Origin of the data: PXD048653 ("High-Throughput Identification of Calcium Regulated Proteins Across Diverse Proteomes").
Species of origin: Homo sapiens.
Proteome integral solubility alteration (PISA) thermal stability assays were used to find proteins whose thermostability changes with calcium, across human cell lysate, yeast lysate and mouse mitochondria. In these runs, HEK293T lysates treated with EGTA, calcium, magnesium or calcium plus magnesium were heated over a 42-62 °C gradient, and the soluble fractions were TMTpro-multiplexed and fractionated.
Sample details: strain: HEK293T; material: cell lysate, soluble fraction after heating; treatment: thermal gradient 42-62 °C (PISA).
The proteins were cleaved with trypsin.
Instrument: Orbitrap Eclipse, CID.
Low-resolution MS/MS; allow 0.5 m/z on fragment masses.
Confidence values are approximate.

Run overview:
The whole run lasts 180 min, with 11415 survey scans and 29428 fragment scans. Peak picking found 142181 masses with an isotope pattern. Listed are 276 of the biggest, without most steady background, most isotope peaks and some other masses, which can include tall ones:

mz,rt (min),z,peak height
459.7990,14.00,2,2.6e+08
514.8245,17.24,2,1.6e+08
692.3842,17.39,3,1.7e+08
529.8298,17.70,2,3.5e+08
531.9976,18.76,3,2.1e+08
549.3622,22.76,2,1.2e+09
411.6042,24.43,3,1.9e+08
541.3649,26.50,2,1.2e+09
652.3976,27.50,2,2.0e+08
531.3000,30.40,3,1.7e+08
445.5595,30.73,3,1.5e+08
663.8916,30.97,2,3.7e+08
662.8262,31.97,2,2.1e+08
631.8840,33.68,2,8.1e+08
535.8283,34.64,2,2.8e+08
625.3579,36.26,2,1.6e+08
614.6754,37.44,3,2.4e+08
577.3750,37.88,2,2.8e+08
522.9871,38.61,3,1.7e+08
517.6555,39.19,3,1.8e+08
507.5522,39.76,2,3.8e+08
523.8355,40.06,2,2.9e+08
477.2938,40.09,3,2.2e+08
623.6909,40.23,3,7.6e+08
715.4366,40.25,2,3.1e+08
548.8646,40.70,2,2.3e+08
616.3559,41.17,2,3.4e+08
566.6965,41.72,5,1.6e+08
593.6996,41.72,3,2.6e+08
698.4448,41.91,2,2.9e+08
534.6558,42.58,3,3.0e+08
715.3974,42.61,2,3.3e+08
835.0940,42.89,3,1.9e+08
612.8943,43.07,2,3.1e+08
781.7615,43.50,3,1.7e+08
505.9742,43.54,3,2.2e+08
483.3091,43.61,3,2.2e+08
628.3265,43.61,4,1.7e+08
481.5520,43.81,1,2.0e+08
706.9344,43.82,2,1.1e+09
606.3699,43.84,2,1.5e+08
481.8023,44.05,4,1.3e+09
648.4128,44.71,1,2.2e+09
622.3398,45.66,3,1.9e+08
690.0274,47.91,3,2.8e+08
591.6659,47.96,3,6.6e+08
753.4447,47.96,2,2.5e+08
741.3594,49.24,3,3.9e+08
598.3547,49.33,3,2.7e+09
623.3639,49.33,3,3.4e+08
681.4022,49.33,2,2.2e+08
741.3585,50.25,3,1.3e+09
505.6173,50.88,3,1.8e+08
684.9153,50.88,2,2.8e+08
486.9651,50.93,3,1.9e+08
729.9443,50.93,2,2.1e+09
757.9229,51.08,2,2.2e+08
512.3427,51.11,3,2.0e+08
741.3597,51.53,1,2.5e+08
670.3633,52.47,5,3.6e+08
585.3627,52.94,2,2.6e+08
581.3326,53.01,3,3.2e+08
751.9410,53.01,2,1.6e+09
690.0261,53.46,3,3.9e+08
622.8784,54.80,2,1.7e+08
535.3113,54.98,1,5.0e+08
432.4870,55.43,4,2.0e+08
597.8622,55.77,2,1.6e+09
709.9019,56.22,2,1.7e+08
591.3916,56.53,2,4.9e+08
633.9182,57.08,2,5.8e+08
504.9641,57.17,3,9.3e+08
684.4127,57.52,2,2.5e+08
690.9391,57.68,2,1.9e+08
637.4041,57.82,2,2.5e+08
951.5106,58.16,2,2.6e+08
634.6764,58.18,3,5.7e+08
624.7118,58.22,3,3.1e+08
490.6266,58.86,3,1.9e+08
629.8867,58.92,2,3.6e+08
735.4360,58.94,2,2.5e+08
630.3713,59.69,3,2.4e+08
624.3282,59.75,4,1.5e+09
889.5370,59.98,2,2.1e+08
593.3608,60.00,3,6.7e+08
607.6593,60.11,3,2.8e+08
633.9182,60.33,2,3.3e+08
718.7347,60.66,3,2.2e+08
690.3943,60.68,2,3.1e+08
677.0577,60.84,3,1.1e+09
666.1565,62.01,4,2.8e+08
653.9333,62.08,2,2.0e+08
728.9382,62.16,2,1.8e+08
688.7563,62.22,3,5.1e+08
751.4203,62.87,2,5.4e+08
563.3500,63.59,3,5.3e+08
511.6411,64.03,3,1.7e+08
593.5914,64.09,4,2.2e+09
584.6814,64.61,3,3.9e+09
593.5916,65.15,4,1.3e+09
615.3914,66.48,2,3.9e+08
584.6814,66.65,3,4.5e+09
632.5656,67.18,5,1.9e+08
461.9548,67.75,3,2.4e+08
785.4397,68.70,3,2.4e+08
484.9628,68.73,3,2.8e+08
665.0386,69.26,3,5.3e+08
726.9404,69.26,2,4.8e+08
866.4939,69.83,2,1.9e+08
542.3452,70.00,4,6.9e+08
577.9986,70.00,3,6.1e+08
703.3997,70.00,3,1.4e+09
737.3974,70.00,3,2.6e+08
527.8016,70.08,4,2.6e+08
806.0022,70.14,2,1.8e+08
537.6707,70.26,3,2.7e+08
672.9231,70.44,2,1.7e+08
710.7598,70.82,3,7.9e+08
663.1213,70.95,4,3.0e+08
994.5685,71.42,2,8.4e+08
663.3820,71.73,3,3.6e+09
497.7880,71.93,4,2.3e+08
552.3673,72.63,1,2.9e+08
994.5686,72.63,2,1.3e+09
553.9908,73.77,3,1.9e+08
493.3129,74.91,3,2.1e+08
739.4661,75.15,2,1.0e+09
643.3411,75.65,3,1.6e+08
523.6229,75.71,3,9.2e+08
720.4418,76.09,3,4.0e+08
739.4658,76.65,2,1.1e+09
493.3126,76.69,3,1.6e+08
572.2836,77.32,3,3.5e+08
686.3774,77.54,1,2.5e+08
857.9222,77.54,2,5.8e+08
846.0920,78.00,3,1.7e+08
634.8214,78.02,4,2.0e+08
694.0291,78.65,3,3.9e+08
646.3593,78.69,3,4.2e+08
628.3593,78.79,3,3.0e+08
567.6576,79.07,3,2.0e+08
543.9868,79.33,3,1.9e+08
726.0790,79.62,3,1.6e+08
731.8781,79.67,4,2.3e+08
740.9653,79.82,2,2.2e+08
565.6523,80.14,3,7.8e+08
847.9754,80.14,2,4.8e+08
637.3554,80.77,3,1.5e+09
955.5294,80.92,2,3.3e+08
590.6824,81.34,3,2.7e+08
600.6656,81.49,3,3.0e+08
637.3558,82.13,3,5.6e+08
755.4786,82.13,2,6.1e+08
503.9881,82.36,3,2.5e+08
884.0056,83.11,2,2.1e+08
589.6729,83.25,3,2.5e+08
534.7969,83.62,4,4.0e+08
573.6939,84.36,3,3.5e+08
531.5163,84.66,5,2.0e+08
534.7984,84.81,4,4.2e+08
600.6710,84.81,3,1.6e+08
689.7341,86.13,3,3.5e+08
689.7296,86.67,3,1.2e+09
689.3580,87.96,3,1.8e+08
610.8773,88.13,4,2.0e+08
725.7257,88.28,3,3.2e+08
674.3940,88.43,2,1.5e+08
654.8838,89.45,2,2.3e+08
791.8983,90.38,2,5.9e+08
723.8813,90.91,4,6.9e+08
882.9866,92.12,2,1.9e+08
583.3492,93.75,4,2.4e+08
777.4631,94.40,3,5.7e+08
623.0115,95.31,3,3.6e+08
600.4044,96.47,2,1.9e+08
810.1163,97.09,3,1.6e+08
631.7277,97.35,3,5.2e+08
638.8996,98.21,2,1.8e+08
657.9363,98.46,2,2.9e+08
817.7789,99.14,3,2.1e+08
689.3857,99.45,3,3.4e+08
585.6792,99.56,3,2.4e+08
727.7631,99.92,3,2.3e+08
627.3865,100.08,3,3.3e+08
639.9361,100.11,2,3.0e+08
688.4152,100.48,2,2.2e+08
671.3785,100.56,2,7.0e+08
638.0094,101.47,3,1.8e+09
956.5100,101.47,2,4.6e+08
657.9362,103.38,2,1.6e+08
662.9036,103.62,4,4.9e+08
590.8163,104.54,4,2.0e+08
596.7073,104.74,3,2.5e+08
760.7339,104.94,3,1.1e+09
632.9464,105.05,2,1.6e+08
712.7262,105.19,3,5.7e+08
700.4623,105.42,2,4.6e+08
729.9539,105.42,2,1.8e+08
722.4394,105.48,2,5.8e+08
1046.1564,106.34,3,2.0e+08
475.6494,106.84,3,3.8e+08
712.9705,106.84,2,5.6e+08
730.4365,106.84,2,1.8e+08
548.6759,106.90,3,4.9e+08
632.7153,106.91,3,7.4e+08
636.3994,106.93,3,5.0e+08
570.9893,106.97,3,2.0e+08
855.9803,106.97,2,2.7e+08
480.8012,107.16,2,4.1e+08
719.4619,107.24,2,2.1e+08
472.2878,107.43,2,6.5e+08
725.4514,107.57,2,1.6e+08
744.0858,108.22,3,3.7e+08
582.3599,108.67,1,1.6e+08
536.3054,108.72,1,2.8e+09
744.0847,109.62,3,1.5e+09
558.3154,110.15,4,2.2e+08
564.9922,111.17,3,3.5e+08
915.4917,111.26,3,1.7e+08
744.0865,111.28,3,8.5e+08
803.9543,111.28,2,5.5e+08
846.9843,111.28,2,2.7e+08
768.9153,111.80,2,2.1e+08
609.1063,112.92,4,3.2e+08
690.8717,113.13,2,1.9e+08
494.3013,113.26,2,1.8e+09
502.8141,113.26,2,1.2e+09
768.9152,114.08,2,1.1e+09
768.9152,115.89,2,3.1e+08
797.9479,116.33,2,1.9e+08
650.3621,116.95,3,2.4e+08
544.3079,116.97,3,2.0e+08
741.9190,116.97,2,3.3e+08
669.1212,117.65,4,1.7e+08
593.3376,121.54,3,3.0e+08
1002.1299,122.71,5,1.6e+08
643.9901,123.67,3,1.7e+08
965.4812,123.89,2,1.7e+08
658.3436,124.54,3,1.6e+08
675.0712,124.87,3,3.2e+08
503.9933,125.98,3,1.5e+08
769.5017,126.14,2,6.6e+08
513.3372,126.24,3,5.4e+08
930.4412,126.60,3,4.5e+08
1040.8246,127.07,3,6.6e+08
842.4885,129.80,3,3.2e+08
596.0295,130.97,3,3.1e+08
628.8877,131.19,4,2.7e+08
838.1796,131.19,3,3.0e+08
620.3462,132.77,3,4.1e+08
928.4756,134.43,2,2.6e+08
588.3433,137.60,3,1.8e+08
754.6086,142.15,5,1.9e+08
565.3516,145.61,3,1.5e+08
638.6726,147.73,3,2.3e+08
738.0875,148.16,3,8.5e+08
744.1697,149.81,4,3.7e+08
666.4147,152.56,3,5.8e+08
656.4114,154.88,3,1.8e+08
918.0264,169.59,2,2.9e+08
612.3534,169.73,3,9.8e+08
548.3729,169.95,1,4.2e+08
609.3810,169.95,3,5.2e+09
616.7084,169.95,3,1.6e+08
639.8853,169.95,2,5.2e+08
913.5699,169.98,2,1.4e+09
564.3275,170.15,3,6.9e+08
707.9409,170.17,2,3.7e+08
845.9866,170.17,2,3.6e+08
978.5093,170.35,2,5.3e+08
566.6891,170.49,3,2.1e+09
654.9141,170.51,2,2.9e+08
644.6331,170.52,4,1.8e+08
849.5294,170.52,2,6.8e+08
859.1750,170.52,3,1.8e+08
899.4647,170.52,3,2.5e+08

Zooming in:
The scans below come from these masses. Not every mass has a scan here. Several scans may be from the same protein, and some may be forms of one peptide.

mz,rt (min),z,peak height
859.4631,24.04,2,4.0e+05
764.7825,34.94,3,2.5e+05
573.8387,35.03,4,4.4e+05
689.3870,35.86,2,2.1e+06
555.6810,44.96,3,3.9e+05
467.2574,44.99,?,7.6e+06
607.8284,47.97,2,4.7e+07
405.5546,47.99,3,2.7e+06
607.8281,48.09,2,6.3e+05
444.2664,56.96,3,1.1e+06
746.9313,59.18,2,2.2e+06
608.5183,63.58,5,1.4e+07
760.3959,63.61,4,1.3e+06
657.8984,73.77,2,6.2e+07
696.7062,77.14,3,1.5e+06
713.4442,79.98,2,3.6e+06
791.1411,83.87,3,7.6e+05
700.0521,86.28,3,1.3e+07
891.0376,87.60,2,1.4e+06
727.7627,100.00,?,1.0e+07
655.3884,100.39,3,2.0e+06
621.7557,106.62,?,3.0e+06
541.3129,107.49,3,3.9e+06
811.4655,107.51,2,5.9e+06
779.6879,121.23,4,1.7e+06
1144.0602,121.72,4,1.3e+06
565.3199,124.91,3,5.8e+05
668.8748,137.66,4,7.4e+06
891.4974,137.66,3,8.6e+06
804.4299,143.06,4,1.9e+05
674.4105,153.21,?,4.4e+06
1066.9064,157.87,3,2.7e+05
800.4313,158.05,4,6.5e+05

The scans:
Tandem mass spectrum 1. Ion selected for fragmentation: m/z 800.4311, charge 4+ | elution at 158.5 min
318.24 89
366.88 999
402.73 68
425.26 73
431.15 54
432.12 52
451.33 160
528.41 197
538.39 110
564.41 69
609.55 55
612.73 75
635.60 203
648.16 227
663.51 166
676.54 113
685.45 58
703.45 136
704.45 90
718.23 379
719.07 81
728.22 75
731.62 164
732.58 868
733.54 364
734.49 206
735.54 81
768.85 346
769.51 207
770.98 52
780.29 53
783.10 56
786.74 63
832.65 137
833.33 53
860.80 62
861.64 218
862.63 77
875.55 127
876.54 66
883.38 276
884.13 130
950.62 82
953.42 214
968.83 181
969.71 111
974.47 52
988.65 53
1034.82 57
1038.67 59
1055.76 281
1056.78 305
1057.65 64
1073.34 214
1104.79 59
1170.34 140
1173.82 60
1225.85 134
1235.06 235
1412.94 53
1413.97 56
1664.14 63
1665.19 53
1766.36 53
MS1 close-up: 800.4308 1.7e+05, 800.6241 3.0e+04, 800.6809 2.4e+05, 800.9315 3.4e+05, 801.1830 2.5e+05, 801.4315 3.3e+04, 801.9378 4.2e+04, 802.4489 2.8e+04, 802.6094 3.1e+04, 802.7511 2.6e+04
Assignments: 451.33 y1 +K[TMTpro] | 538.39 y2 +S | 635.60 y3 +P | 318.24 y3^2 | 732.58 y4 +P | 366.88 y4^2 | 861.64 y5 +E | 718.23 y10^2 | 768.85 y11^2 +T | 860.80 y13^2 +LA | 953.42 y15^2 +GQ | 988.65 y16^2 +A | 564.41 b3 +[TMTpro]-GAM | 663.51 b4 +V | 968.83 b7 +ASF | 1055.76 b8 +S | 528.41 b8^2 | 648.16 b11^2 +PAA | 676.54 b12^2 +G | 1664.14 b15 +QLA | 832.65 b15^2 | 883.38 b16^2 +T | 950.62 b7-18 | 731.62 b13-18^2 | 733.54 y4+i | 862.63 y5+i | 969.71 b7+i | 1665.19 b15+i
Suggested sequence: [TMTpro]-GAMVASFSPAAGQLATPESFIEPPSK[TMTpro]
Conf.: very high
From: mRNA-decapping enzyme 1A (DCP1A, Q9NPI6)

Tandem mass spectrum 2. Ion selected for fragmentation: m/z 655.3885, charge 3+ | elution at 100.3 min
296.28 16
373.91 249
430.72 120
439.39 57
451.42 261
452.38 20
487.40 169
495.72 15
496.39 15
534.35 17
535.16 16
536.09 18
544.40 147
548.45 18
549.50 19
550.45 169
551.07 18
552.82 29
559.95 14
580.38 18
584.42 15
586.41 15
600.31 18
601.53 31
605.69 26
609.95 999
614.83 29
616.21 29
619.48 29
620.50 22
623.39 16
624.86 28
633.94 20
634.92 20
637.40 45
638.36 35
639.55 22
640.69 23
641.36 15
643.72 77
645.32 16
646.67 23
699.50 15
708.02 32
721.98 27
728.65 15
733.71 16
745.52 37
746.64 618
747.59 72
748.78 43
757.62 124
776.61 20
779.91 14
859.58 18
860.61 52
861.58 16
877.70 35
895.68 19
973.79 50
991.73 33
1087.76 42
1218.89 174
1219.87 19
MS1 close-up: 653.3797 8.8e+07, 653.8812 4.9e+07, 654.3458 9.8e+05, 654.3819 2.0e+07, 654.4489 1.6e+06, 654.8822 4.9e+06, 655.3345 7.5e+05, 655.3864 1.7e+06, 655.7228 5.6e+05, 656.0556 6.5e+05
Assignments: 451.42 y1 +K[TMTpro] | 550.45 y2 +V | 746.64 y4 +PV | 373.91 y4^2 | 877.70 y5 +M | 439.39 y5^2 | 991.73 y6 +N | 619.48 b3 +[TMTpro]-ENA | 973.79 b6 +QLL | 487.40 b6^2 | 1087.76 b7 +N | 544.40 b7^2 | 1218.89 b8 +M | 708.02 b10^2 +PV | 757.62 b11^2 +V | 452.38 y1+i | 1219.87 b8+i
Suggested sequence: [TMTpro]-ENAQLLNMPVVK[TMTpro]
Conf.: very high
From: HAUS augmin-like complex subunit 3 (HAUS3, Q68CZ6)

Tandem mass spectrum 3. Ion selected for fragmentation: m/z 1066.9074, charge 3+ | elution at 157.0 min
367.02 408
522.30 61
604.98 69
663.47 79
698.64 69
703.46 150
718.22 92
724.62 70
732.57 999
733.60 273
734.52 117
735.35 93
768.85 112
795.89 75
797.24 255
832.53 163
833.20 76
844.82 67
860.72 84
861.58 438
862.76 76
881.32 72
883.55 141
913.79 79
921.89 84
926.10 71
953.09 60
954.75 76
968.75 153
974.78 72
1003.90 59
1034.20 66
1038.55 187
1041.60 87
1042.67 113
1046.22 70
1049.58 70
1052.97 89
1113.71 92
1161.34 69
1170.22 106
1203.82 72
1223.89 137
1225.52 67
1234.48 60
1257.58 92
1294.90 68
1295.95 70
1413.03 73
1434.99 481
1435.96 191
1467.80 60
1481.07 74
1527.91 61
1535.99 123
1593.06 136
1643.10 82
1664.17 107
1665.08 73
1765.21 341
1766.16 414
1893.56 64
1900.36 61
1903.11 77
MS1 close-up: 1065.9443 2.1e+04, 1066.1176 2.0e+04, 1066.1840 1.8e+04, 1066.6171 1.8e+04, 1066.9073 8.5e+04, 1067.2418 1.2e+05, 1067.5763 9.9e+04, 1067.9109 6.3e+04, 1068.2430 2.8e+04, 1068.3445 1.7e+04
The same neutral mass as scan 1, in a different charge state, but 2 min earlier. The peaks in common include scan 1's b15^2, y4, y4^2, y5, y10^2, y11^2, y13^2 and y15^2.
Assignments: 732.57 y4 | 367.02 y4^2 | 861.58 y5 +E | 974.78 y6 +I | 604.98 y8^2 +SF | 1434.99 y10 +PE | 718.22 y10^2 | 1535.99 y11 +T | 768.85 y11^2 | 860.72 y13^2 +LA | 953.09 y15^2 +GQ | 663.47 b4 | 968.75 b7 +ASF | 1223.89 b10 +SPA | 1294.90 b11 +A | 1593.06 b14 +GQL | 797.24 b14^2 | 1664.17 b15 +A | 832.53 b15^2 | 1765.21 b16 +T | 1234.48 b22^2 | 733.60 y4+i | 862.76 y5+i | 1435.96 y10+i | 1665.08 b15+i | 1766.16 b16+i
Suggested sequence: [TMTpro]-GAMVASFSPAAGQLATPESFIEPPSK[TMTpro]
Conf.: very high
From: mRNA-decapping enzyme 1A (DCP1A, Q9NPI6)

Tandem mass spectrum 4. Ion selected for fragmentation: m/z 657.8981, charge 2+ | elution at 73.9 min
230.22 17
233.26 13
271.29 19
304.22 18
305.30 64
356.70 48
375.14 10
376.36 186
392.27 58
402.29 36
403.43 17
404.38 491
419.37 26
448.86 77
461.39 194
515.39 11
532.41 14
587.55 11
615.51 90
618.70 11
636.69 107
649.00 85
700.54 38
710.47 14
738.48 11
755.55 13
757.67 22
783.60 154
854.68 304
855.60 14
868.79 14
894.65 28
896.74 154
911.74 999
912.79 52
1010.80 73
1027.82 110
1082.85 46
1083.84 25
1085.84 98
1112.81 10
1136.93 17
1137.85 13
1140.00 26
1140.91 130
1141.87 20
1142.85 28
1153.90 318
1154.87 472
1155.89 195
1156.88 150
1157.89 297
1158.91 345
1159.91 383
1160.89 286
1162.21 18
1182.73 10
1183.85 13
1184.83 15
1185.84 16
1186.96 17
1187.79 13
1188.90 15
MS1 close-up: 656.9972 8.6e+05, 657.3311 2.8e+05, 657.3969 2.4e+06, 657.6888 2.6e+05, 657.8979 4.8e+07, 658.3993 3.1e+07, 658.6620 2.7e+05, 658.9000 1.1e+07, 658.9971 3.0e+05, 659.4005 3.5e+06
Assignments: 419.37 y3 +MLR | 700.54 y6 +PAL | 757.67 y7 +G | 854.68 y8 +P | 911.74 y9 +G | 404.38 b1 +[TMTpro]-V | 461.39 b2 +G | 615.51 b4 +PG | 783.60 b6 +PA | 896.74 b7 +L | 1027.82 b8 +M | 1140.91 b9 +L | 402.29 y3-17 | 894.65 y9-17 | 1010.80 b8-17 | 376.36 a1 | 649.00 precursor-18^2 | 855.60 y8+i | 912.79 y9+i | 1141.87 b9+i
Suggested sequence: [TMTpro]-VGPGPALMLR
Conf.: very high
From: Phosphoribosylformylglycinamidine synthase (PFAS, O15067)

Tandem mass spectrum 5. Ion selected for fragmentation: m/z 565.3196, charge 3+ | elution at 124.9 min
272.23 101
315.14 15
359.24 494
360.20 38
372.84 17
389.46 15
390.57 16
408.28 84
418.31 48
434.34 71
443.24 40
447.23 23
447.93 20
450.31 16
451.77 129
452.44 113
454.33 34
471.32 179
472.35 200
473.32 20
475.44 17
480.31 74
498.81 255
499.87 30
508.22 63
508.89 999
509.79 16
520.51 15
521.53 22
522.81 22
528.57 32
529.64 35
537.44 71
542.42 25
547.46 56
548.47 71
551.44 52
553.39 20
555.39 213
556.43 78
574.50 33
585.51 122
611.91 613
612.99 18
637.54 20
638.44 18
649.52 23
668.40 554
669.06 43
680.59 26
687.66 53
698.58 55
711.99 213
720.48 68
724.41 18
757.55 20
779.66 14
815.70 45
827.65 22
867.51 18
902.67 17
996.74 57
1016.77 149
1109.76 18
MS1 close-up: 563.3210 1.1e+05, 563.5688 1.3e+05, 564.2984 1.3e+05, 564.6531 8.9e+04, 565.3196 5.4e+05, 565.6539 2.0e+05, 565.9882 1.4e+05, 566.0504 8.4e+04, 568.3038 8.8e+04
Assignments: 272.23 y2 +PR | 359.24 y3 +S | 472.35 y4 +L | 585.51 y5 +I | 698.58 y6 +L | 827.65 y7 +E | 649.52 b4 | 720.48 b5 +A | 867.51 b6 +F | 434.34 b6^2 | 498.81 b7^2 +E | 555.39 b8^2 +L | 611.91 b9^2 +I | 668.40 b10^2 +L | 711.99 b11^2 +S | 454.33 y4-18 | 360.20 y3+i | 473.32 y4+i
Suggested sequence: [TMTpro]-ASGQ[Deamidated]AFELILSPR
Conf.: high
From: Stathmin (STMN1, P16949)

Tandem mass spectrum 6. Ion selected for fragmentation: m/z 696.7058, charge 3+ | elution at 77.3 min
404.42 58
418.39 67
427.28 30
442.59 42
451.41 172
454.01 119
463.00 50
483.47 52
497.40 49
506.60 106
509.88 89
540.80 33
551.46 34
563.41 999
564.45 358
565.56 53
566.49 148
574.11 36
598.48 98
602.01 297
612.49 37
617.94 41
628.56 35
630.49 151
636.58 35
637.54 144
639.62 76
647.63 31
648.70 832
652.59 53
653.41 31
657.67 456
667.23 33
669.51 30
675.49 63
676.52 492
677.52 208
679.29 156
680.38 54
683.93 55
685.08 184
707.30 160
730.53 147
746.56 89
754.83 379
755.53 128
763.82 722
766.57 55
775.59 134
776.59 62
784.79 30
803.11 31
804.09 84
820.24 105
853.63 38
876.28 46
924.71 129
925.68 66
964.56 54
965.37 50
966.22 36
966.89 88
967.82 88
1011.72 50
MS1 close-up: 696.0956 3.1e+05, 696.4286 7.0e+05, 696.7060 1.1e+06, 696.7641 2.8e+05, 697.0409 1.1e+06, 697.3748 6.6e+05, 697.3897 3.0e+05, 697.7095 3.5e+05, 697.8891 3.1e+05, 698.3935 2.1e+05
Assignments: 563.41 y4 | 676.52 y5 +L | 775.59 y6 +V | 404.42 b1 +[TMTpro]-V | 551.46 b2 +F | 652.59 b3 +T | 766.57 b4 +N | 853.63 b5 +S | 924.71 b6 +A | 1011.72 b7 +S | 506.60 b7^2 | 657.67 b10^2 +SNT | 707.30 b11^2 +V | 763.82 b12^2 +L | 648.70 b10-18^2 | 754.83 b12-18^2 | 564.45 y4+i | 677.52 y5+i | 776.59 y6+i | 925.68 b6+i
Suggested sequence: [TMTpro]-VFTNSASSNTVLPYQR
Conf.: very high
From: Myocardin-related transcription factor B (MRTFB, Q9ULH7)

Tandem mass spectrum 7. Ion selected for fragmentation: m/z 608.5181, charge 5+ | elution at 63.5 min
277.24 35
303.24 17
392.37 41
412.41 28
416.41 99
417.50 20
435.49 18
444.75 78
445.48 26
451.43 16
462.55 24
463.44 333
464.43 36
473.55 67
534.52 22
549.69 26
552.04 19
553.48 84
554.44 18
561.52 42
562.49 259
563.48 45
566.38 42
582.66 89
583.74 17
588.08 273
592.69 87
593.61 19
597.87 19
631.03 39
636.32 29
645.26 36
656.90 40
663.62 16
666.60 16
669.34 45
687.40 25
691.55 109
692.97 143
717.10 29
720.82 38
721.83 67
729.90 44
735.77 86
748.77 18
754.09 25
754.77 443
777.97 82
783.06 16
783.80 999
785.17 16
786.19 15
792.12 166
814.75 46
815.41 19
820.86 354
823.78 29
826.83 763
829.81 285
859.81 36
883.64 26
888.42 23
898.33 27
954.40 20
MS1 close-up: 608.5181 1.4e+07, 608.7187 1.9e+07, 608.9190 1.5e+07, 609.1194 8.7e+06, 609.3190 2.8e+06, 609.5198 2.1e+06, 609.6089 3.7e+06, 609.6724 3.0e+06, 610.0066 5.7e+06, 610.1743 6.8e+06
Assignments: 416.41 y3 +LQR | 553.48 y4 +H | 592.69 y13^3 | 692.97 y16^3 +ADD | 735.77 y17^3 +Q | 754.77 y18^3 +G | 783.80 y19^3 +S | 826.83 y20^3 +E | 392.37 b1 +[TMTpro]-S | 463.44 b2 +A | 562.49 b3 +V | 691.55 b4 +E | 792.12 b18^3 | 829.81 b19^3 +L | 445.48 b2-18 | 534.52 a3 | 417.50 y3+i | 464.43 b2+i | 554.44 y4+i | 563.48 b3+i
Suggested sequence: [TMTpro]-SAVESGQADDERVREYYLLHLQR
Conf.: very high
From: Immunoglobulin-binding protein 1 (IGBP1, P78318)

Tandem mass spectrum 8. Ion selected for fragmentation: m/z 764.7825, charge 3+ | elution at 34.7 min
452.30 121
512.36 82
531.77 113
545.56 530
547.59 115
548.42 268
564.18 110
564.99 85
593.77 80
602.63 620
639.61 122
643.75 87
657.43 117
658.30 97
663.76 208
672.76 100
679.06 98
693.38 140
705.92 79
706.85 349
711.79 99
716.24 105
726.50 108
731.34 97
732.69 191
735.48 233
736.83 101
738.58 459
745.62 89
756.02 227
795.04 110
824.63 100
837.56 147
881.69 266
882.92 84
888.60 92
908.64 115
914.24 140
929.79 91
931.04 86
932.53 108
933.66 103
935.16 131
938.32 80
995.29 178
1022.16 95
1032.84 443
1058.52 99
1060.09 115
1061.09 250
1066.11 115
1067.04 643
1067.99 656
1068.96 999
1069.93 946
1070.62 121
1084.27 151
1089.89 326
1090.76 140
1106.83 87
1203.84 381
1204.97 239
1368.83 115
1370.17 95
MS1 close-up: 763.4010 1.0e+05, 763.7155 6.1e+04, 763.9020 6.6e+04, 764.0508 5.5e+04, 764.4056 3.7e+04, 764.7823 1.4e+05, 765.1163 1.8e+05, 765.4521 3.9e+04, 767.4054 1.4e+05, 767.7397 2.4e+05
Assignments: 824.63 y4 | 881.69 y5 +G | 1106.83 y7 +PQ | 1203.84 y8 +P | 602.63 y8^2 | 657.43 b3 +[TMTpro]-SHQ | 1089.89 b4 +K[TMTpro] | 545.56 b4^2 | 706.85 b7^2 +PPQ | 547.59 y2-17 | 1090.76 b4+i | 1204.97 y8+i
Suggested sequence: [TMTpro]-SHQK[TMTpro]PPQGMEIK[TMTpro]
Conf.: very high
From: Phosphoacetylglucosamine mutase (PGM3, O95394)

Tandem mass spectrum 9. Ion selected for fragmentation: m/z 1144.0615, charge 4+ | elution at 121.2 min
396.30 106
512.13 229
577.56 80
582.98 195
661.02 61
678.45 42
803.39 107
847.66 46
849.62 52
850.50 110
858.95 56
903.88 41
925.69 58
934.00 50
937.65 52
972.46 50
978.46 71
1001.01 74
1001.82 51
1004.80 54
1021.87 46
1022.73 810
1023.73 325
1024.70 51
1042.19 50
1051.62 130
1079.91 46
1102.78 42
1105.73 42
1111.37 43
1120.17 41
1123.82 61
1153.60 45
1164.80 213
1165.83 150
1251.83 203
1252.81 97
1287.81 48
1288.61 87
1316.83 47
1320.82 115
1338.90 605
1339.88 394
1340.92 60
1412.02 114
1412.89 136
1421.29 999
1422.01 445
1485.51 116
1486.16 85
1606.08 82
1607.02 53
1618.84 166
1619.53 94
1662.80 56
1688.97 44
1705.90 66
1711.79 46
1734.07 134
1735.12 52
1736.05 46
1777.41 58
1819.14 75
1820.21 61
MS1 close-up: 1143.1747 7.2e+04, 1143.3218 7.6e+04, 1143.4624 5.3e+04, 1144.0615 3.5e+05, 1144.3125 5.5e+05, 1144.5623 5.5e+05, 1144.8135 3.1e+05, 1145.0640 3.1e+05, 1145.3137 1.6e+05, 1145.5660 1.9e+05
Assignments: 925.69 y6 | 1022.73 y7 +P | 512.13 y7^2 | 577.56 y8^2 +M | 1819.14 y32^2 | 678.45 b3 +[TMTpro]-NQM | 850.50 b5 +GD | 937.65 b6 +S | 1051.62 b7 +N | 1164.80 b8 +I | 582.98 b8^2 | 1251.83 b9 +S | 1338.90 b10 +S | 1606.08 b13 +PGL | 1734.07 b14 +Q | 1287.81 b22^2 | 1004.80 y7-18 | 1320.82 b10-18 | 1412.02 y24-18^2 or y10 | 1023.73 y7+i | 1165.83 b8+i | 1252.81 b9+i | 1339.88 b10+i | 1607.02 b13+i | 1735.12 b14+i
Suggested sequence: [TMTpro]-NQMGDSNISSPGLQPSTQLSNLGSTETLEEMPSGSQDK[TMTpro]
Conf.: high
From: mRNA-decapping enzyme 1A (DCP1A, Q9NPI6)

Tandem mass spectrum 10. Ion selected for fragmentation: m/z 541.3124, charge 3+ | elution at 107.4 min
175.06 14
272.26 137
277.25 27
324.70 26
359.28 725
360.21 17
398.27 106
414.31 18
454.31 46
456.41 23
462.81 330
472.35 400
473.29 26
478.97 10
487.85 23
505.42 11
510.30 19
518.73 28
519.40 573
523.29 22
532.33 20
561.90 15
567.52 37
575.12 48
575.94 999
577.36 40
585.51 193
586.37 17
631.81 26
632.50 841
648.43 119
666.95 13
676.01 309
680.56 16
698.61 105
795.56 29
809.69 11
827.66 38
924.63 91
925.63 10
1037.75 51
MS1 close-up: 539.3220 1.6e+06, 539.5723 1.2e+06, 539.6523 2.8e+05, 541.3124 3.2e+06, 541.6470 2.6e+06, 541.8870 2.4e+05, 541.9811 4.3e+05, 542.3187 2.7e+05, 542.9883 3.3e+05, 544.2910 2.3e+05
Relative to scan 5, this peptide measures about 72.02 Da lighter. Shared peaks include scan 5's y2, y3, y4, y5, y6 and y7. Moved by the same mass, divided by the ion's charge: that scan's b4 to 577.36 (b3 here), b5 to 648.43 (b4 here), b6 to 795.56 (b5 here), b6^2 to 398.27 (b5^2 here), b7^2 to 462.81 (b6^2 here).
Assignments: 272.26 y2 +PR | 359.28 y3 +S | 472.35 y4 +L | 585.51 y5 +I | 698.61 y6 +L | 827.66 y7 +E | 487.85 y8^2 +F | 523.29 y9^2 +A | 577.36 b3 +[TMTpro]-SGQ | 648.43 b4 +A | 795.56 b5 +F | 398.27 b5^2 | 924.63 b6 +E | 462.81 b6^2 | 1037.75 b7 +L | 519.40 b7^2 | 575.94 b8^2 +I | 632.50 b9^2 +L | 676.01 b10^2 +S | 360.21 y3+i | 473.29 y4+i | 586.37 y5+i | 925.63 b6+i
Suggested sequence: [TMTpro]-SGQAFELILSPR
Conf.: very high
From: Stathmin (STMN1, P16949)

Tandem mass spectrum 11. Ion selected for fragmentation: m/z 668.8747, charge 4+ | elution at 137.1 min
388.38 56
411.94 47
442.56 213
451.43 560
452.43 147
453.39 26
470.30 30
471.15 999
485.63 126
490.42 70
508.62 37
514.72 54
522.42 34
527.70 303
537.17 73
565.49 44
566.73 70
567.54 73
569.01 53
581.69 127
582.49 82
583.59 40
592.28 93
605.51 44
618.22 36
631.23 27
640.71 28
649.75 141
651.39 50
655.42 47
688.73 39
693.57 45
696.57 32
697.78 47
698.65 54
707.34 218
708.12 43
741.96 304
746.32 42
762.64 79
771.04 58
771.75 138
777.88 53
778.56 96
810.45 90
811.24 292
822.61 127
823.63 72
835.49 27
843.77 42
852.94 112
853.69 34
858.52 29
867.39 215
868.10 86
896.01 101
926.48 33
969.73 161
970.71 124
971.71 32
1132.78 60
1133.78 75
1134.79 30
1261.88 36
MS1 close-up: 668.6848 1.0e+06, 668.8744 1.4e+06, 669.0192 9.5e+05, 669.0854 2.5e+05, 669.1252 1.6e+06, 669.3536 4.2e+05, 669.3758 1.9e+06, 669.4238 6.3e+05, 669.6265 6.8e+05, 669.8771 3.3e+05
Assignments: 451.43 y1 +K[TMTpro] | 442.56 y2^2 +K[TMTpro] | 471.15 y3^2 +G | 527.70 y4^2 +L | 592.28 y5^2 +E | 649.75 y6^2 +D | 707.34 y7^2 +D | 771.04 y8^2 +Q | 852.94 y9^2 +Y | 565.49 b2 +[TMTpro]-FL | 693.57 b3 +Q | 822.61 b4 +E | 969.73 b5 +F | 485.63 b5^2 | 1132.78 b6 +Y | 810.45 b10^2 | 867.39 b11^2 +L | 823.63 b4+i | 970.71 b5+i
Suggested sequence: [TMTpro]-FLQEFYQDDELGK[TMTpro]K[TMTpro]
Conf.: very high
From: DNA replication licensing factor MCM7 (MCM7, P33993)

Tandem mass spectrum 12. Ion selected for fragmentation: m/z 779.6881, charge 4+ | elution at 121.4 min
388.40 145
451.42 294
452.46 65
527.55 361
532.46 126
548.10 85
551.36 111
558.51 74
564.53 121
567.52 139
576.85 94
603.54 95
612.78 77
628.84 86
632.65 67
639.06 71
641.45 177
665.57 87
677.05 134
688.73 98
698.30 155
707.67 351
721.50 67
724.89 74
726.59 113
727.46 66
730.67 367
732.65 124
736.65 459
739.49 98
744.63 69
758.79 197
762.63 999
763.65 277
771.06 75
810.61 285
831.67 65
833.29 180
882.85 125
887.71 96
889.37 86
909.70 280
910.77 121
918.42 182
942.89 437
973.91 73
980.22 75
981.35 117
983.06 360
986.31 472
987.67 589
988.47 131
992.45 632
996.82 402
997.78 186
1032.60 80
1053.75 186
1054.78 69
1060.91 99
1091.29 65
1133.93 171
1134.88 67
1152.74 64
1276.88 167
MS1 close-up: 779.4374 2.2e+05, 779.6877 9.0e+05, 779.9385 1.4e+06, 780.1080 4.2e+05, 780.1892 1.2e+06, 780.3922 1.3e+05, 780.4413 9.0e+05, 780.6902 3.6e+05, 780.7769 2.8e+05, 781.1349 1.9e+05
Assignments: 451.42 y1 +K[TMTpro] | 564.53 y2 +L | 665.57 y3 +T | 762.63 y4 +P | 909.70 y5 +F | 996.82 y6 +S | 1133.93 y7 +H | 567.52 y7^2 | 833.29 y9^2 +K[TMTpro]V | 882.85 y10^2 +V | 918.42 y11^2 +A | 612.78 y11^3 | 983.06 y12^2 +E | 1032.60 y13^2 +V | 688.73 y13^3 | 551.36 b2 +[TMTpro]-MD | 739.49 b4 +ST | 810.61 b5 +A | 1053.75 b7 +NE | 527.55 b7^2 | 1152.74 b8 +V | 677.05 b10^2 +EA | 726.59 b11^2 +V | 942.89 b12^2 +K[TMTpro] | 992.45 b13^2 +V | 1060.91 b14^2 +H | 707.67 b14^3 | 736.65 b15^3 +S | 1276.88 b18^2 +FPT | 744.63 y4-18 | 973.91 y12-18^2 | 721.50 b4-18 | 452.46 y1+i | 763.65 y4+i | 910.77 y5+i | 997.78 y6+i | 1054.78 b7+i | 1134.88 y7+i
Suggested sequence: [TMTpro]-MDSTANEVEAVK[TMTpro]VHSFPTLK[TMTpro]
Conf.: very high
From: Protein disulfide-isomerase (P4HB, P07237)

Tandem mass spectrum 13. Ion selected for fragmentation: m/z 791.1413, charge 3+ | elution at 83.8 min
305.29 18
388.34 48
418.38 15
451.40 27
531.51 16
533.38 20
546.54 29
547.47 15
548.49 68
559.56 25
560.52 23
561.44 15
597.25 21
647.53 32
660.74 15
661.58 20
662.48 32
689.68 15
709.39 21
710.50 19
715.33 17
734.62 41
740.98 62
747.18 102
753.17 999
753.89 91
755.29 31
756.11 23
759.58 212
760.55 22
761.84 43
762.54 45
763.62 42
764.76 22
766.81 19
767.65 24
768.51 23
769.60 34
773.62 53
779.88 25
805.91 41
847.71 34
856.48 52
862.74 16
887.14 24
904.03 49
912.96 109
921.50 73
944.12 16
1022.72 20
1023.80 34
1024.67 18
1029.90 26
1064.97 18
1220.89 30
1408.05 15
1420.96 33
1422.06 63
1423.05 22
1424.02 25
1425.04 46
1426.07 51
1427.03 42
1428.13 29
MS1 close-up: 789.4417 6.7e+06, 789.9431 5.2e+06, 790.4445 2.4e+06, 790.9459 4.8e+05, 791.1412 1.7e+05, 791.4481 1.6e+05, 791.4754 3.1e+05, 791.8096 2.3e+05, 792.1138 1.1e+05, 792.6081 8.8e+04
Assignments: none made
Suggested sequence: unidentified

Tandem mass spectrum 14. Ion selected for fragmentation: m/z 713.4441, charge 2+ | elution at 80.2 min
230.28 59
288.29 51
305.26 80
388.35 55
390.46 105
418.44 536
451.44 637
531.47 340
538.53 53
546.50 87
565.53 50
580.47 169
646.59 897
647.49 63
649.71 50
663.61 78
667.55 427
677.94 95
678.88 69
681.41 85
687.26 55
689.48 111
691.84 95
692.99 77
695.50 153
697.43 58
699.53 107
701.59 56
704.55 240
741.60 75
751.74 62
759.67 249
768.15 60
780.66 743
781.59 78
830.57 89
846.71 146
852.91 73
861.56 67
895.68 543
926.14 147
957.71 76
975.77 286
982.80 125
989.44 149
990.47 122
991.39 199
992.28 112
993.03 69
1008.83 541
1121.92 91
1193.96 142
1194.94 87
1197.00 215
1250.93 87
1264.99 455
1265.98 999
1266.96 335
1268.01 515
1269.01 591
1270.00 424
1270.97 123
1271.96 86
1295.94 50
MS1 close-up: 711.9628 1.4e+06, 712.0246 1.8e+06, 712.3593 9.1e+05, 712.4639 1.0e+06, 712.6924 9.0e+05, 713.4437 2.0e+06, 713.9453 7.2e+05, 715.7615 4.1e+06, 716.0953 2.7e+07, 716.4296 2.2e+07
Assignments: 451.44 y1 +K[TMTpro] | 580.47 y2 +E | 667.55 y3 +S | 780.66 y4 +I | 895.68 y5 +D | 1008.83 y6 +I | 418.44 b1 +[TMTpro]-L | 531.47 b2 +I | 646.59 b3 +D | 759.67 b4 +I | 846.71 b5 +S | 975.77 b6 +E | 741.60 b4-18 | 957.71 b6-18 | 390.46 a1 | 704.55 precursor-18^2 | 647.49 b3+i | 781.59 y4+i
Suggested sequence: [TMTpro]-LIDISEK[TMTpro]
Conf.: moderate
Competing matches: [TMTpro]-LIDLSEK[TMTpro] (very low); [TMTpro]-ILDLSEK[TMTpro] (very low)
From: Phosphoacetylglucosamine mutase (PGM3, O95394) (or a close relative)

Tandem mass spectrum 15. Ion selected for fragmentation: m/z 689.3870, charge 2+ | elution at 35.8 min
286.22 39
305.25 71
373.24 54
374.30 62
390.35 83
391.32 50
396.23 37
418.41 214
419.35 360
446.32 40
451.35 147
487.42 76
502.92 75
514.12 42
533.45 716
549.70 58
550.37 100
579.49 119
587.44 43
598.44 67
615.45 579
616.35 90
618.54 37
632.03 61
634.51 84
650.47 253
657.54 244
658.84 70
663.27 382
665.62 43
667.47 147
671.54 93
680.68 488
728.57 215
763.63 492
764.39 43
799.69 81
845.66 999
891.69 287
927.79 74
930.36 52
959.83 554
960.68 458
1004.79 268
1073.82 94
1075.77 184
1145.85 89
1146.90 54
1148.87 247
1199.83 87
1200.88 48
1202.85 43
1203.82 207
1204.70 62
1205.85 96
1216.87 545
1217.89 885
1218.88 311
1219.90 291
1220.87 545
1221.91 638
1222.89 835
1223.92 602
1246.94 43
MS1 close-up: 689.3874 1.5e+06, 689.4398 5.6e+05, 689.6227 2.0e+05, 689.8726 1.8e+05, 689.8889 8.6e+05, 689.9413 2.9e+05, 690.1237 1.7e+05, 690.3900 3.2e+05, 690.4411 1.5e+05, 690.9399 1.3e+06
Assignments: 374.30 y3 +AQR | 487.42 y4 +L | 615.45 y5 +Q | 845.66 y7 +TE | 960.68 y8 +D | 418.41 b1 +[TMTpro]-L | 533.45 b2 +D | 634.51 b3 +T | 763.63 b4 +E | 891.69 b5 +Q | 1004.79 b6 +L | 1075.77 b7 +A | 1203.82 b8 +Q | 598.44 y5-17 | 390.35 a1 | 680.68 precursor-18^2 | 616.35 y5+i | 1204.70 b8+i
Suggested sequence: [TMTpro]-LDTEQLAQR
Conf.: very high
From: Serine/threonine-protein kinase tousled-like 2 (TLK2, Q86UE8)

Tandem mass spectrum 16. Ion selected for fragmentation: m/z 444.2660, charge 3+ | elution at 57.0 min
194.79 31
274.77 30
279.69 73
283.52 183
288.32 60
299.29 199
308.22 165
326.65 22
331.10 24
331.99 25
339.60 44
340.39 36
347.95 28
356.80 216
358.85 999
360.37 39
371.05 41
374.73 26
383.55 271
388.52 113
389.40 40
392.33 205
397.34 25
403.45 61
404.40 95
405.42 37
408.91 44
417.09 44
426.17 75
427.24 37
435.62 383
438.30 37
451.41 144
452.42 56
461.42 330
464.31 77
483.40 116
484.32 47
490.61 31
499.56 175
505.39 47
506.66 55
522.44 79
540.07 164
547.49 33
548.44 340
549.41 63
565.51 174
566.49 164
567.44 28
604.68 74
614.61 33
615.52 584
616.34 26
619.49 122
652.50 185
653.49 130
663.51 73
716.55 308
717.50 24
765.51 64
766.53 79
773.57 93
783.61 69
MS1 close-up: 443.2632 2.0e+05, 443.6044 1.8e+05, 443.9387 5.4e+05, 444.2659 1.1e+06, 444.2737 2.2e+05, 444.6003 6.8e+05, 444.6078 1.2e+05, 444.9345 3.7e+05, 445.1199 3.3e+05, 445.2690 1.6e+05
Compared with scan 4, the neutral mass is about 15.99 Da heavier. Shared peaks include that scan's b1, b2, b4 and b6. Shifted by that mass: scan 4's y6 to 716.55, y7 to 773.57.
Assignments: 288.32 y2 +LR | 548.44 y4 +LM[Oxidation] | 619.49 y5 +A | 716.55 y6 +P | 358.85 y6^2 | 773.57 y7 +G | 435.62 y8^2 +P | 404.40 b1 +[TMTpro]-V | 461.42 b2 +G | 615.52 b4 +PG | 356.80 b5^2 +P | 783.61 b6 +A | 392.33 b6^2 | 522.44 b8^2 +LM[Oxidation] | 383.55 b6-18^2 | 549.41 y4+i | 616.34 b4+i | 717.50 y6+i
Suggested sequence: [TMTpro]-VGPGPALM[Oxidation]LR
Conf.: very high
From: Phosphoribosylformylglycinamidine synthase (PFAS, O15067)

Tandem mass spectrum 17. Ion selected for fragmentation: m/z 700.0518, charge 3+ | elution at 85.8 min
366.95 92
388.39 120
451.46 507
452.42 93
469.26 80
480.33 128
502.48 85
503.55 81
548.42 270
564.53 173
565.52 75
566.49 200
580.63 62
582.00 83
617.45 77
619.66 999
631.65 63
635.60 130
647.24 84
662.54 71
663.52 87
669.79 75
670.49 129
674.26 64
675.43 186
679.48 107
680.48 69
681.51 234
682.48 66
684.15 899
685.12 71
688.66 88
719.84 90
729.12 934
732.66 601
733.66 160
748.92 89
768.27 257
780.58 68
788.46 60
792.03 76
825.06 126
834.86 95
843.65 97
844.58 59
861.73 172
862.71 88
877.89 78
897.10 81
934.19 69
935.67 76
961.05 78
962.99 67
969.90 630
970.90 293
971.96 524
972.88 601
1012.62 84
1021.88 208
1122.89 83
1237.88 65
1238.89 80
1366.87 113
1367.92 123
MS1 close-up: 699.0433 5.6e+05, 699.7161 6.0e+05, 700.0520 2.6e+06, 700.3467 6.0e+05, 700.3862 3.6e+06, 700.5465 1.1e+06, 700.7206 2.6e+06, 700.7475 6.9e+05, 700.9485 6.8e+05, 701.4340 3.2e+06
Assignments: 451.46 y1 +K[TMTpro] | 564.53 y2 +I | 635.60 y3 +A | 732.66 y4 +P | 366.95 y4^2 | 861.73 y5 +E | 582.00 y7^2 +WD | 679.48 b3 +[TMTpro]-RAF | 1237.88 b7 | 619.66 b7^2 | 1366.87 b8 +E | 684.15 b8^2 | 768.27 b10^2 +PA | 843.65 y5-18 | 452.42 y1+i | 565.52 y2+i | 733.66 y4+i | 844.58 y5-18+i | 862.71 y5+i
Suggested sequence: [TMTpro]-RAFPC[Carbamidomethyl]WDEPAIK[TMTpro]
Conf.: very high
From: Puromycin-sensitive aminopeptidase (NPEPPS, P55786)

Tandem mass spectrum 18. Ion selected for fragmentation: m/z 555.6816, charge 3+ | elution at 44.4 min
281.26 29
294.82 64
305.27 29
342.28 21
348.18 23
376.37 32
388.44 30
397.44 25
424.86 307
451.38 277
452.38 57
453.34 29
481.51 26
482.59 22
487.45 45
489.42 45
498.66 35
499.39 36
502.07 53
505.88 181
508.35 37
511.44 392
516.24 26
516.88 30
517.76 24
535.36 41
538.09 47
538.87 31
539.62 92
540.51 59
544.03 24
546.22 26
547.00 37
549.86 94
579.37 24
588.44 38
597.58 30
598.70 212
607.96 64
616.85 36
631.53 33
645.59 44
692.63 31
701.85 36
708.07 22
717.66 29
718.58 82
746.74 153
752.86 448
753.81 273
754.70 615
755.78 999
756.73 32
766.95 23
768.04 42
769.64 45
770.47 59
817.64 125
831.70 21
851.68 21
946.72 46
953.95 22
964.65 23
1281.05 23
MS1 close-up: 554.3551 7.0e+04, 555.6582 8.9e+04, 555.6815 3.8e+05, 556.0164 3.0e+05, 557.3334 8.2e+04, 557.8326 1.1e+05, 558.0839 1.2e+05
Assignments: 451.38 y1 +K[TMTpro] | 579.37 y2 +Q | 692.63 y3 +L | 645.59 y9^2 | 376.37 b1 +[TMTpro]-A | 489.42 b2 +L | 631.53 b4 +AA | 817.64 b6 +AD | 487.45 b7^2 +R | 544.03 b8^2 +L | 607.96 b9^2 +Q | 424.86 y4^2 or y9-18^3 | 549.86 precursor-18^3 | 452.38 y1+i
Suggested sequence: [TMTpro]-ALAAADRLQK[TMTpro]
Conf.: very high
From: Ubiquitin-like modifier-activating enzyme ATG7 (ATG7, O95352)

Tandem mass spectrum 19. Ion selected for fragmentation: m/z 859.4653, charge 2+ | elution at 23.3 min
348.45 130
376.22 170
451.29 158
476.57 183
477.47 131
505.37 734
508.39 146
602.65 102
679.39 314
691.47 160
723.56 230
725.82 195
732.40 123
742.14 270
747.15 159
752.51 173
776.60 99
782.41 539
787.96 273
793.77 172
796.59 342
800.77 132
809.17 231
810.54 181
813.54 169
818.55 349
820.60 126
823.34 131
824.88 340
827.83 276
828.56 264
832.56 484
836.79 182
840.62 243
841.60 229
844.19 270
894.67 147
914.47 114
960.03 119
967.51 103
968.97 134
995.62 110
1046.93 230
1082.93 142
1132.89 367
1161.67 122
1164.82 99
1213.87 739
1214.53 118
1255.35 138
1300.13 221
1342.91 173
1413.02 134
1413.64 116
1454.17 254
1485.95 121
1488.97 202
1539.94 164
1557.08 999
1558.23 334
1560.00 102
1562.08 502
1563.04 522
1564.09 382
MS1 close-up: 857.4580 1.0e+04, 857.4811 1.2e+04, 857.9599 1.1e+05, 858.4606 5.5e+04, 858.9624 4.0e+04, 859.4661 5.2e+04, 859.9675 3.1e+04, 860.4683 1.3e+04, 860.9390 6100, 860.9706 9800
Assignments: 451.29 y1 +K[TMTpro] | 508.39 y2 +G | 723.56 y4 +SQ | 824.88 y5 +T | 1213.87 y8 +PYE | 1342.91 y9 +E | 376.22 b1 +[TMTpro]-A | 505.37 b2 +E | 602.65 b3 +P | 894.67 b5 +YE | 995.62 b6 +T | 348.45 a1
Suggested sequence: [TMTpro]-AEPYETSQGK[TMTpro]
Conf.: very high
From: Serine/threonine-protein kinase tousled-like 2 (TLK2, Q86UE8)

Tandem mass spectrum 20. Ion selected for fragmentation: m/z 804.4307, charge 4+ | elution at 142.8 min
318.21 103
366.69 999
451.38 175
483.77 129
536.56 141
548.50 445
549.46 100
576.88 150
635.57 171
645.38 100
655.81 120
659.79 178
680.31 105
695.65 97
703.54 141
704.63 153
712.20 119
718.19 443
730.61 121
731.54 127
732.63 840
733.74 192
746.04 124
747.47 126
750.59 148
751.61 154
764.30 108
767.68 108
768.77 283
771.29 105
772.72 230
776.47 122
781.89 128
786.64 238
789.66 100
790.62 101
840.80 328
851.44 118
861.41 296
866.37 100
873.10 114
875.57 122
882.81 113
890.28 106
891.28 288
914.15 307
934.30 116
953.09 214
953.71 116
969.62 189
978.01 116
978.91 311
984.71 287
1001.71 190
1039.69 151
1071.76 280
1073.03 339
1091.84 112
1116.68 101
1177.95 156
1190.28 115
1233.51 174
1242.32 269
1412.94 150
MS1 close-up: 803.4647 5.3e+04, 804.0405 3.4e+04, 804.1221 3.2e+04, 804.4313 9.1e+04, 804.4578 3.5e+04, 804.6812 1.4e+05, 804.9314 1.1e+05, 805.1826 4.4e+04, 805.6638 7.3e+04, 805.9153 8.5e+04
Against scan 3, this peptide measures about 15.99 Da heavier. The peaks in common include that scan's y4, y10^2, y11^2 and y15^2. Shifted by that mass, divided by the ion's charge: scan 3's b7 to 984.71, b15^2 to 840.80, b22^2 to 1242.32.
Assignments: 451.38 y1 +K[TMTpro] | 635.57 y3 +PS | 732.63 y4 +P | 718.19 y10^2 | 768.77 y11^2 +T | 953.09 y15^2 | 1073.03 y18^2 +PAA | 750.59 b5 | 984.71 b7 +SF | 1071.76 b8 +S | 840.80 b15^2 | 891.28 b16^2 +T | 1177.95 b21^2 | 1242.32 b22^2 +E | 1233.51 y21^2 or b22-18^2 | 733.74 y4+i
Suggested sequence: [TMTpro]-GAM[Oxidation]VASFSPAAGQLATPESFIEPPSK[TMTpro]
Conf.: high
From: mRNA-decapping enzyme 1A (DCP1A, Q9NPI6)

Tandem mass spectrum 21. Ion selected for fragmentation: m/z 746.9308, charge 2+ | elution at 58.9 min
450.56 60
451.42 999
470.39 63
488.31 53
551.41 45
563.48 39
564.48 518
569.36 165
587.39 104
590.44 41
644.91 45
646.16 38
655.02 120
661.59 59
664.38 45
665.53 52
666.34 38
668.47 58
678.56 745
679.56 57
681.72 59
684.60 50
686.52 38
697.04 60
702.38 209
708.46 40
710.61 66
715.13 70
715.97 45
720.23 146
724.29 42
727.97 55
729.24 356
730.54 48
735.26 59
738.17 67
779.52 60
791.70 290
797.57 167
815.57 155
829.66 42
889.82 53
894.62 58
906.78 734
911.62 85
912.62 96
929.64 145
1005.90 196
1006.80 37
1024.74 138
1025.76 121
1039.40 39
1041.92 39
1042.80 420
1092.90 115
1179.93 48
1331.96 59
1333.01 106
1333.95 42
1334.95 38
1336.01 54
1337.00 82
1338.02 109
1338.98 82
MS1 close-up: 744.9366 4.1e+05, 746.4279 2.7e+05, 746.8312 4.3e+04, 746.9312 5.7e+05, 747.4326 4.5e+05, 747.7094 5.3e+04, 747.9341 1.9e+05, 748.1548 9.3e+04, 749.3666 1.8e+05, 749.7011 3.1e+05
Assignments: 451.42 y1 +K[TMTpro] | 564.48 y2 +L | 678.56 y3 +N | 791.70 y4 +L | 906.78 y5 +D | 1005.90 y6 +V | 1092.90 y7 +S | 1179.93 y8 +S | 655.02 y9^2 +E | 488.31 b5 | 587.39 b6 +V | 702.38 b7 +D | 815.57 b8 +L | 929.64 b9 +N | 1042.80 b10 +L | 661.59 y3-17 | 470.39 b5-18 | 569.36 b6-18 | 684.60 b7-18 | 797.57 b8-18 | 911.62 b9-18 | 912.62 b9-17 | 1024.74 b10-18 | 738.17 precursor-18^2 | 679.56 y3+i | 1006.80 y6+i
Suggested sequence: LAESSVDLNLK[TMTpro]
Conf.: very high
From: Ubiquitin-like modifier-activating enzyme ATG7 (ATG7, O95352)

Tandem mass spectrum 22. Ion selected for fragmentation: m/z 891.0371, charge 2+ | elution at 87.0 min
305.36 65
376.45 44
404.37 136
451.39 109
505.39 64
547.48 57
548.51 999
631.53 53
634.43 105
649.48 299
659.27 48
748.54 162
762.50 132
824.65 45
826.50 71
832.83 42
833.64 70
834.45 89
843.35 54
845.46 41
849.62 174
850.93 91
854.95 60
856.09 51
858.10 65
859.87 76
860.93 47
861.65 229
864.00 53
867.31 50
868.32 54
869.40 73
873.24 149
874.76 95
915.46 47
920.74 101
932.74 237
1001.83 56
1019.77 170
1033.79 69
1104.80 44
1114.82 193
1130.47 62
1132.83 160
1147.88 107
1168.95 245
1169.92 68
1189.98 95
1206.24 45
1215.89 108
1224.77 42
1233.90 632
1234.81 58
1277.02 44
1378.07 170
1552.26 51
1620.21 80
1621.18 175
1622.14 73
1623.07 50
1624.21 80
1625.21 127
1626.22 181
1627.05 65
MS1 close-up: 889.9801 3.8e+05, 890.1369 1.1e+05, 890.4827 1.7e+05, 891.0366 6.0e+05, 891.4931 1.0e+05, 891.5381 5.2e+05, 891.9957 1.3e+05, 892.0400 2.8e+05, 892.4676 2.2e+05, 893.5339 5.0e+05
Assignments: 451.39 y1 +K[TMTpro] | 548.51 y2 +P | 649.48 y3 +T | 762.50 y4 +L | 849.62 y5 +S | 920.74 y6 +A | 1033.79 y7 +L | 1147.88 y8 +N | 1277.02 y9 +E | 1378.07 y10 +T | 404.37 b1 +[TMTpro]-V | 505.39 b2 +T | 634.43 b3 +E | 748.54 b4 +N | 861.65 b5 +L | 932.74 b6 +A | 1019.77 b7 +S | 1132.83 b8 +L | 1233.90 b9 +T | 631.53 y3-18 | 1001.83 b7-18 | 1114.82 b8-18 | 1215.89 b9-18 | 376.45 a1 | 833.64 a5 | 1104.80 a8 | 1234.81 b9+i
Suggested sequence: [TMTpro]-VTENLASLTPK[TMTpro]
Conf.: very high
From: Splicing factor ESS-2 homolog (ESS2, Q96DF8)

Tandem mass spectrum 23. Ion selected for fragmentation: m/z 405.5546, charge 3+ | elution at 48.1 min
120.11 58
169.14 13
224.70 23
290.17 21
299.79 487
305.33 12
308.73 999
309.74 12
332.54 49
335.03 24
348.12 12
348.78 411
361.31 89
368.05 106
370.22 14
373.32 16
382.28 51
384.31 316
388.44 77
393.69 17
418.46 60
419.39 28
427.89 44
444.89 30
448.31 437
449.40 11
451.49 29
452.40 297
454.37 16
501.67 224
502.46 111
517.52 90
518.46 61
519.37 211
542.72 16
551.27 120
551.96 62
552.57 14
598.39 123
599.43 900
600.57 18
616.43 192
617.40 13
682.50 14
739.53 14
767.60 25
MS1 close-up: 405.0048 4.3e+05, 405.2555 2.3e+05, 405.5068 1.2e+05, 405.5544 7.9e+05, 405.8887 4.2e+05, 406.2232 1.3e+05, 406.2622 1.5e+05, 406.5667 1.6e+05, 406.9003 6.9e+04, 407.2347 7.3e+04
Assignments: 290.17 y2 +DR | 361.31 y3 +A | 448.31 y4 +S | 224.70 y4^2 | 519.37 y5 +A | 616.43 y6 +P | 308.73 y6^2 | 382.28 y7^2 +F | 452.40 b1 +[TMTpro]-F | 599.43 b2 +F | 348.78 b3^2 +P | 767.60 b4 +A | 384.31 b4^2 | 427.89 b5^2 +S | 598.39 y6-18 | 299.79 y6-18^2 | 120.11 immonium F | 449.40 y4+i | 600.57 b2+i | 617.40 y6+i
Suggested sequence: [TMTpro]-FFPASADR
Conf.: very high
From: Protein disulfide-isomerase (P4HB, P07237)

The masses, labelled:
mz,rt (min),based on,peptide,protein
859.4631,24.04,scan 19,[TMTpro]-AEPYETSQGK[TMTpro],TLK2
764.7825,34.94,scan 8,[TMTpro]-SHQK[TMTpro]PPQGMEIK[TMTpro],PGM3
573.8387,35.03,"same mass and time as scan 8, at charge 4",[TMTpro]-SHQK[TMTpro]PPQGMEIK[TMTpro],PGM3
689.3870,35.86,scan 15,[TMTpro]-LDTEQLAQR,TLK2
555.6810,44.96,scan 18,[TMTpro]-ALAAADRLQK[TMTpro],ATG7
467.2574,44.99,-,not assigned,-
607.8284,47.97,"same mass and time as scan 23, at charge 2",[TMTpro]-FFPASADR,P4HB
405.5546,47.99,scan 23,[TMTpro]-FFPASADR,P4HB
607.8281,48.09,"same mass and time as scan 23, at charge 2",[TMTpro]-FFPASADR,P4HB
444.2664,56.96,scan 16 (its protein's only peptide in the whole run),[TMTpro]-VGPGPALM[Oxidation]LR,PFAS (rests on one peptide)
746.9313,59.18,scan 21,LAESSVDLNLK[TMTpro],ATG7
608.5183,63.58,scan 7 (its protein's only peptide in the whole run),[TMTpro]-SAVESGQADDERVREYYLLHLQR,IGBP1 (rests on one peptide)
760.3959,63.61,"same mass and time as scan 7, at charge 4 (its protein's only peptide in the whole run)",[TMTpro]-SAVESGQADDERVREYYLLHLQR,IGBP1 (rests on one peptide)
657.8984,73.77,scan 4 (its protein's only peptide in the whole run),[TMTpro]-VGPGPALMLR,PFAS (rests on one peptide)
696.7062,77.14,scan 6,[TMTpro]-VFTNSASSNTVLPYQR,MRTFB
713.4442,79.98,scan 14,[TMTpro]-LIDISEK[TMTpro] (I or L uncertain),PGM3 (or a close relative)
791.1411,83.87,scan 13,not assigned,-
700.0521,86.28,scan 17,[TMTpro]-RAFPC[Carbamidomethyl]WDEPAIK[TMTpro],NPEPPS
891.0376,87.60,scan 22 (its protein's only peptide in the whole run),[TMTpro]-VTENLASLTPK[TMTpro],ESS2 (rests on one peptide)
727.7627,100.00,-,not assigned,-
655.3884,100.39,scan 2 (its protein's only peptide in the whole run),[TMTpro]-ENAQLLNMPVVK[TMTpro],HAUS3 (rests on one peptide)
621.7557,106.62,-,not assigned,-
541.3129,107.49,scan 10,[TMTpro]-SGQAFELILSPR,STMN1
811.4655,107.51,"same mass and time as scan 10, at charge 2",[TMTpro]-SGQAFELILSPR,STMN1
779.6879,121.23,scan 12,[TMTpro]-MDSTANEVEAVK[TMTpro]VHSFPTLK[TMTpro],P4HB
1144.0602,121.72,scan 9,[TMTpro]-NQMGDSNISSPGLQPSTQLSNLGSTETLEEMPSGSQDK[TMTpro],DCP1A
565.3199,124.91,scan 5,[TMTpro]-ASGQ[Deamidated]AFELILSPR,STMN1
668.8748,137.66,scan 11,[TMTpro]-FLQEFYQDDELGK[TMTpro]K[TMTpro],MCM7
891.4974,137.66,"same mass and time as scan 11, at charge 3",[TMTpro]-FLQEFYQDDELGK[TMTpro]K[TMTpro],MCM7
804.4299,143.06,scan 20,[TMTpro]-GAM[Oxidation]VASFSPAAGQLATPESFIEPPSK[TMTpro],DCP1A
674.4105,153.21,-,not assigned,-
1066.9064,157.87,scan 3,[TMTpro]-GAMVASFSPAAGQLATPESFIEPPSK[TMTpro],DCP1A
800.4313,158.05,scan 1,[TMTpro]-GAMVASFSPAAGQLATPESFIEPPSK[TMTpro],DCP1A

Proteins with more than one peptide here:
- Scans 1, 3, 9 and 20: 2 peptides of mRNA-decapping enzyme 1A (DCP1A, Q9NPI6). These scans cover residues 171-208 and 415-440 of its 582 residues.
- Scans 5 and 10: 2 peptides of Stathmin (STMN1, P16949). These scans cover residues 15-27 of its 149 residues.
- Scans 8 and 14: 2 peptides of Phosphoacetylglucosamine mutase (PGM3, O95394). These scans cover residues 106-112 and 256-267 of its 542 residues. 1 of the peptides could also come from a close relative.
- Scans 12 and 23: 2 peptides of Protein disulfide-isomerase (P4HB, P07237). These scans cover residues 425-452 of its 508 residues.
- Scans 15 and 19: 2 peptides of Serine/threonine-protein kinase tousled-like 2 (TLK2, Q86UE8). These scans cover residues 67-76 and 159-167 of its 772 residues.
- Scans 18 and 21: 2 peptides of Ubiquitin-like modifier-activating enzyme ATG7 (ATG7, O95352). These scans cover residues 328-338 and 414-423 of its 703 residues.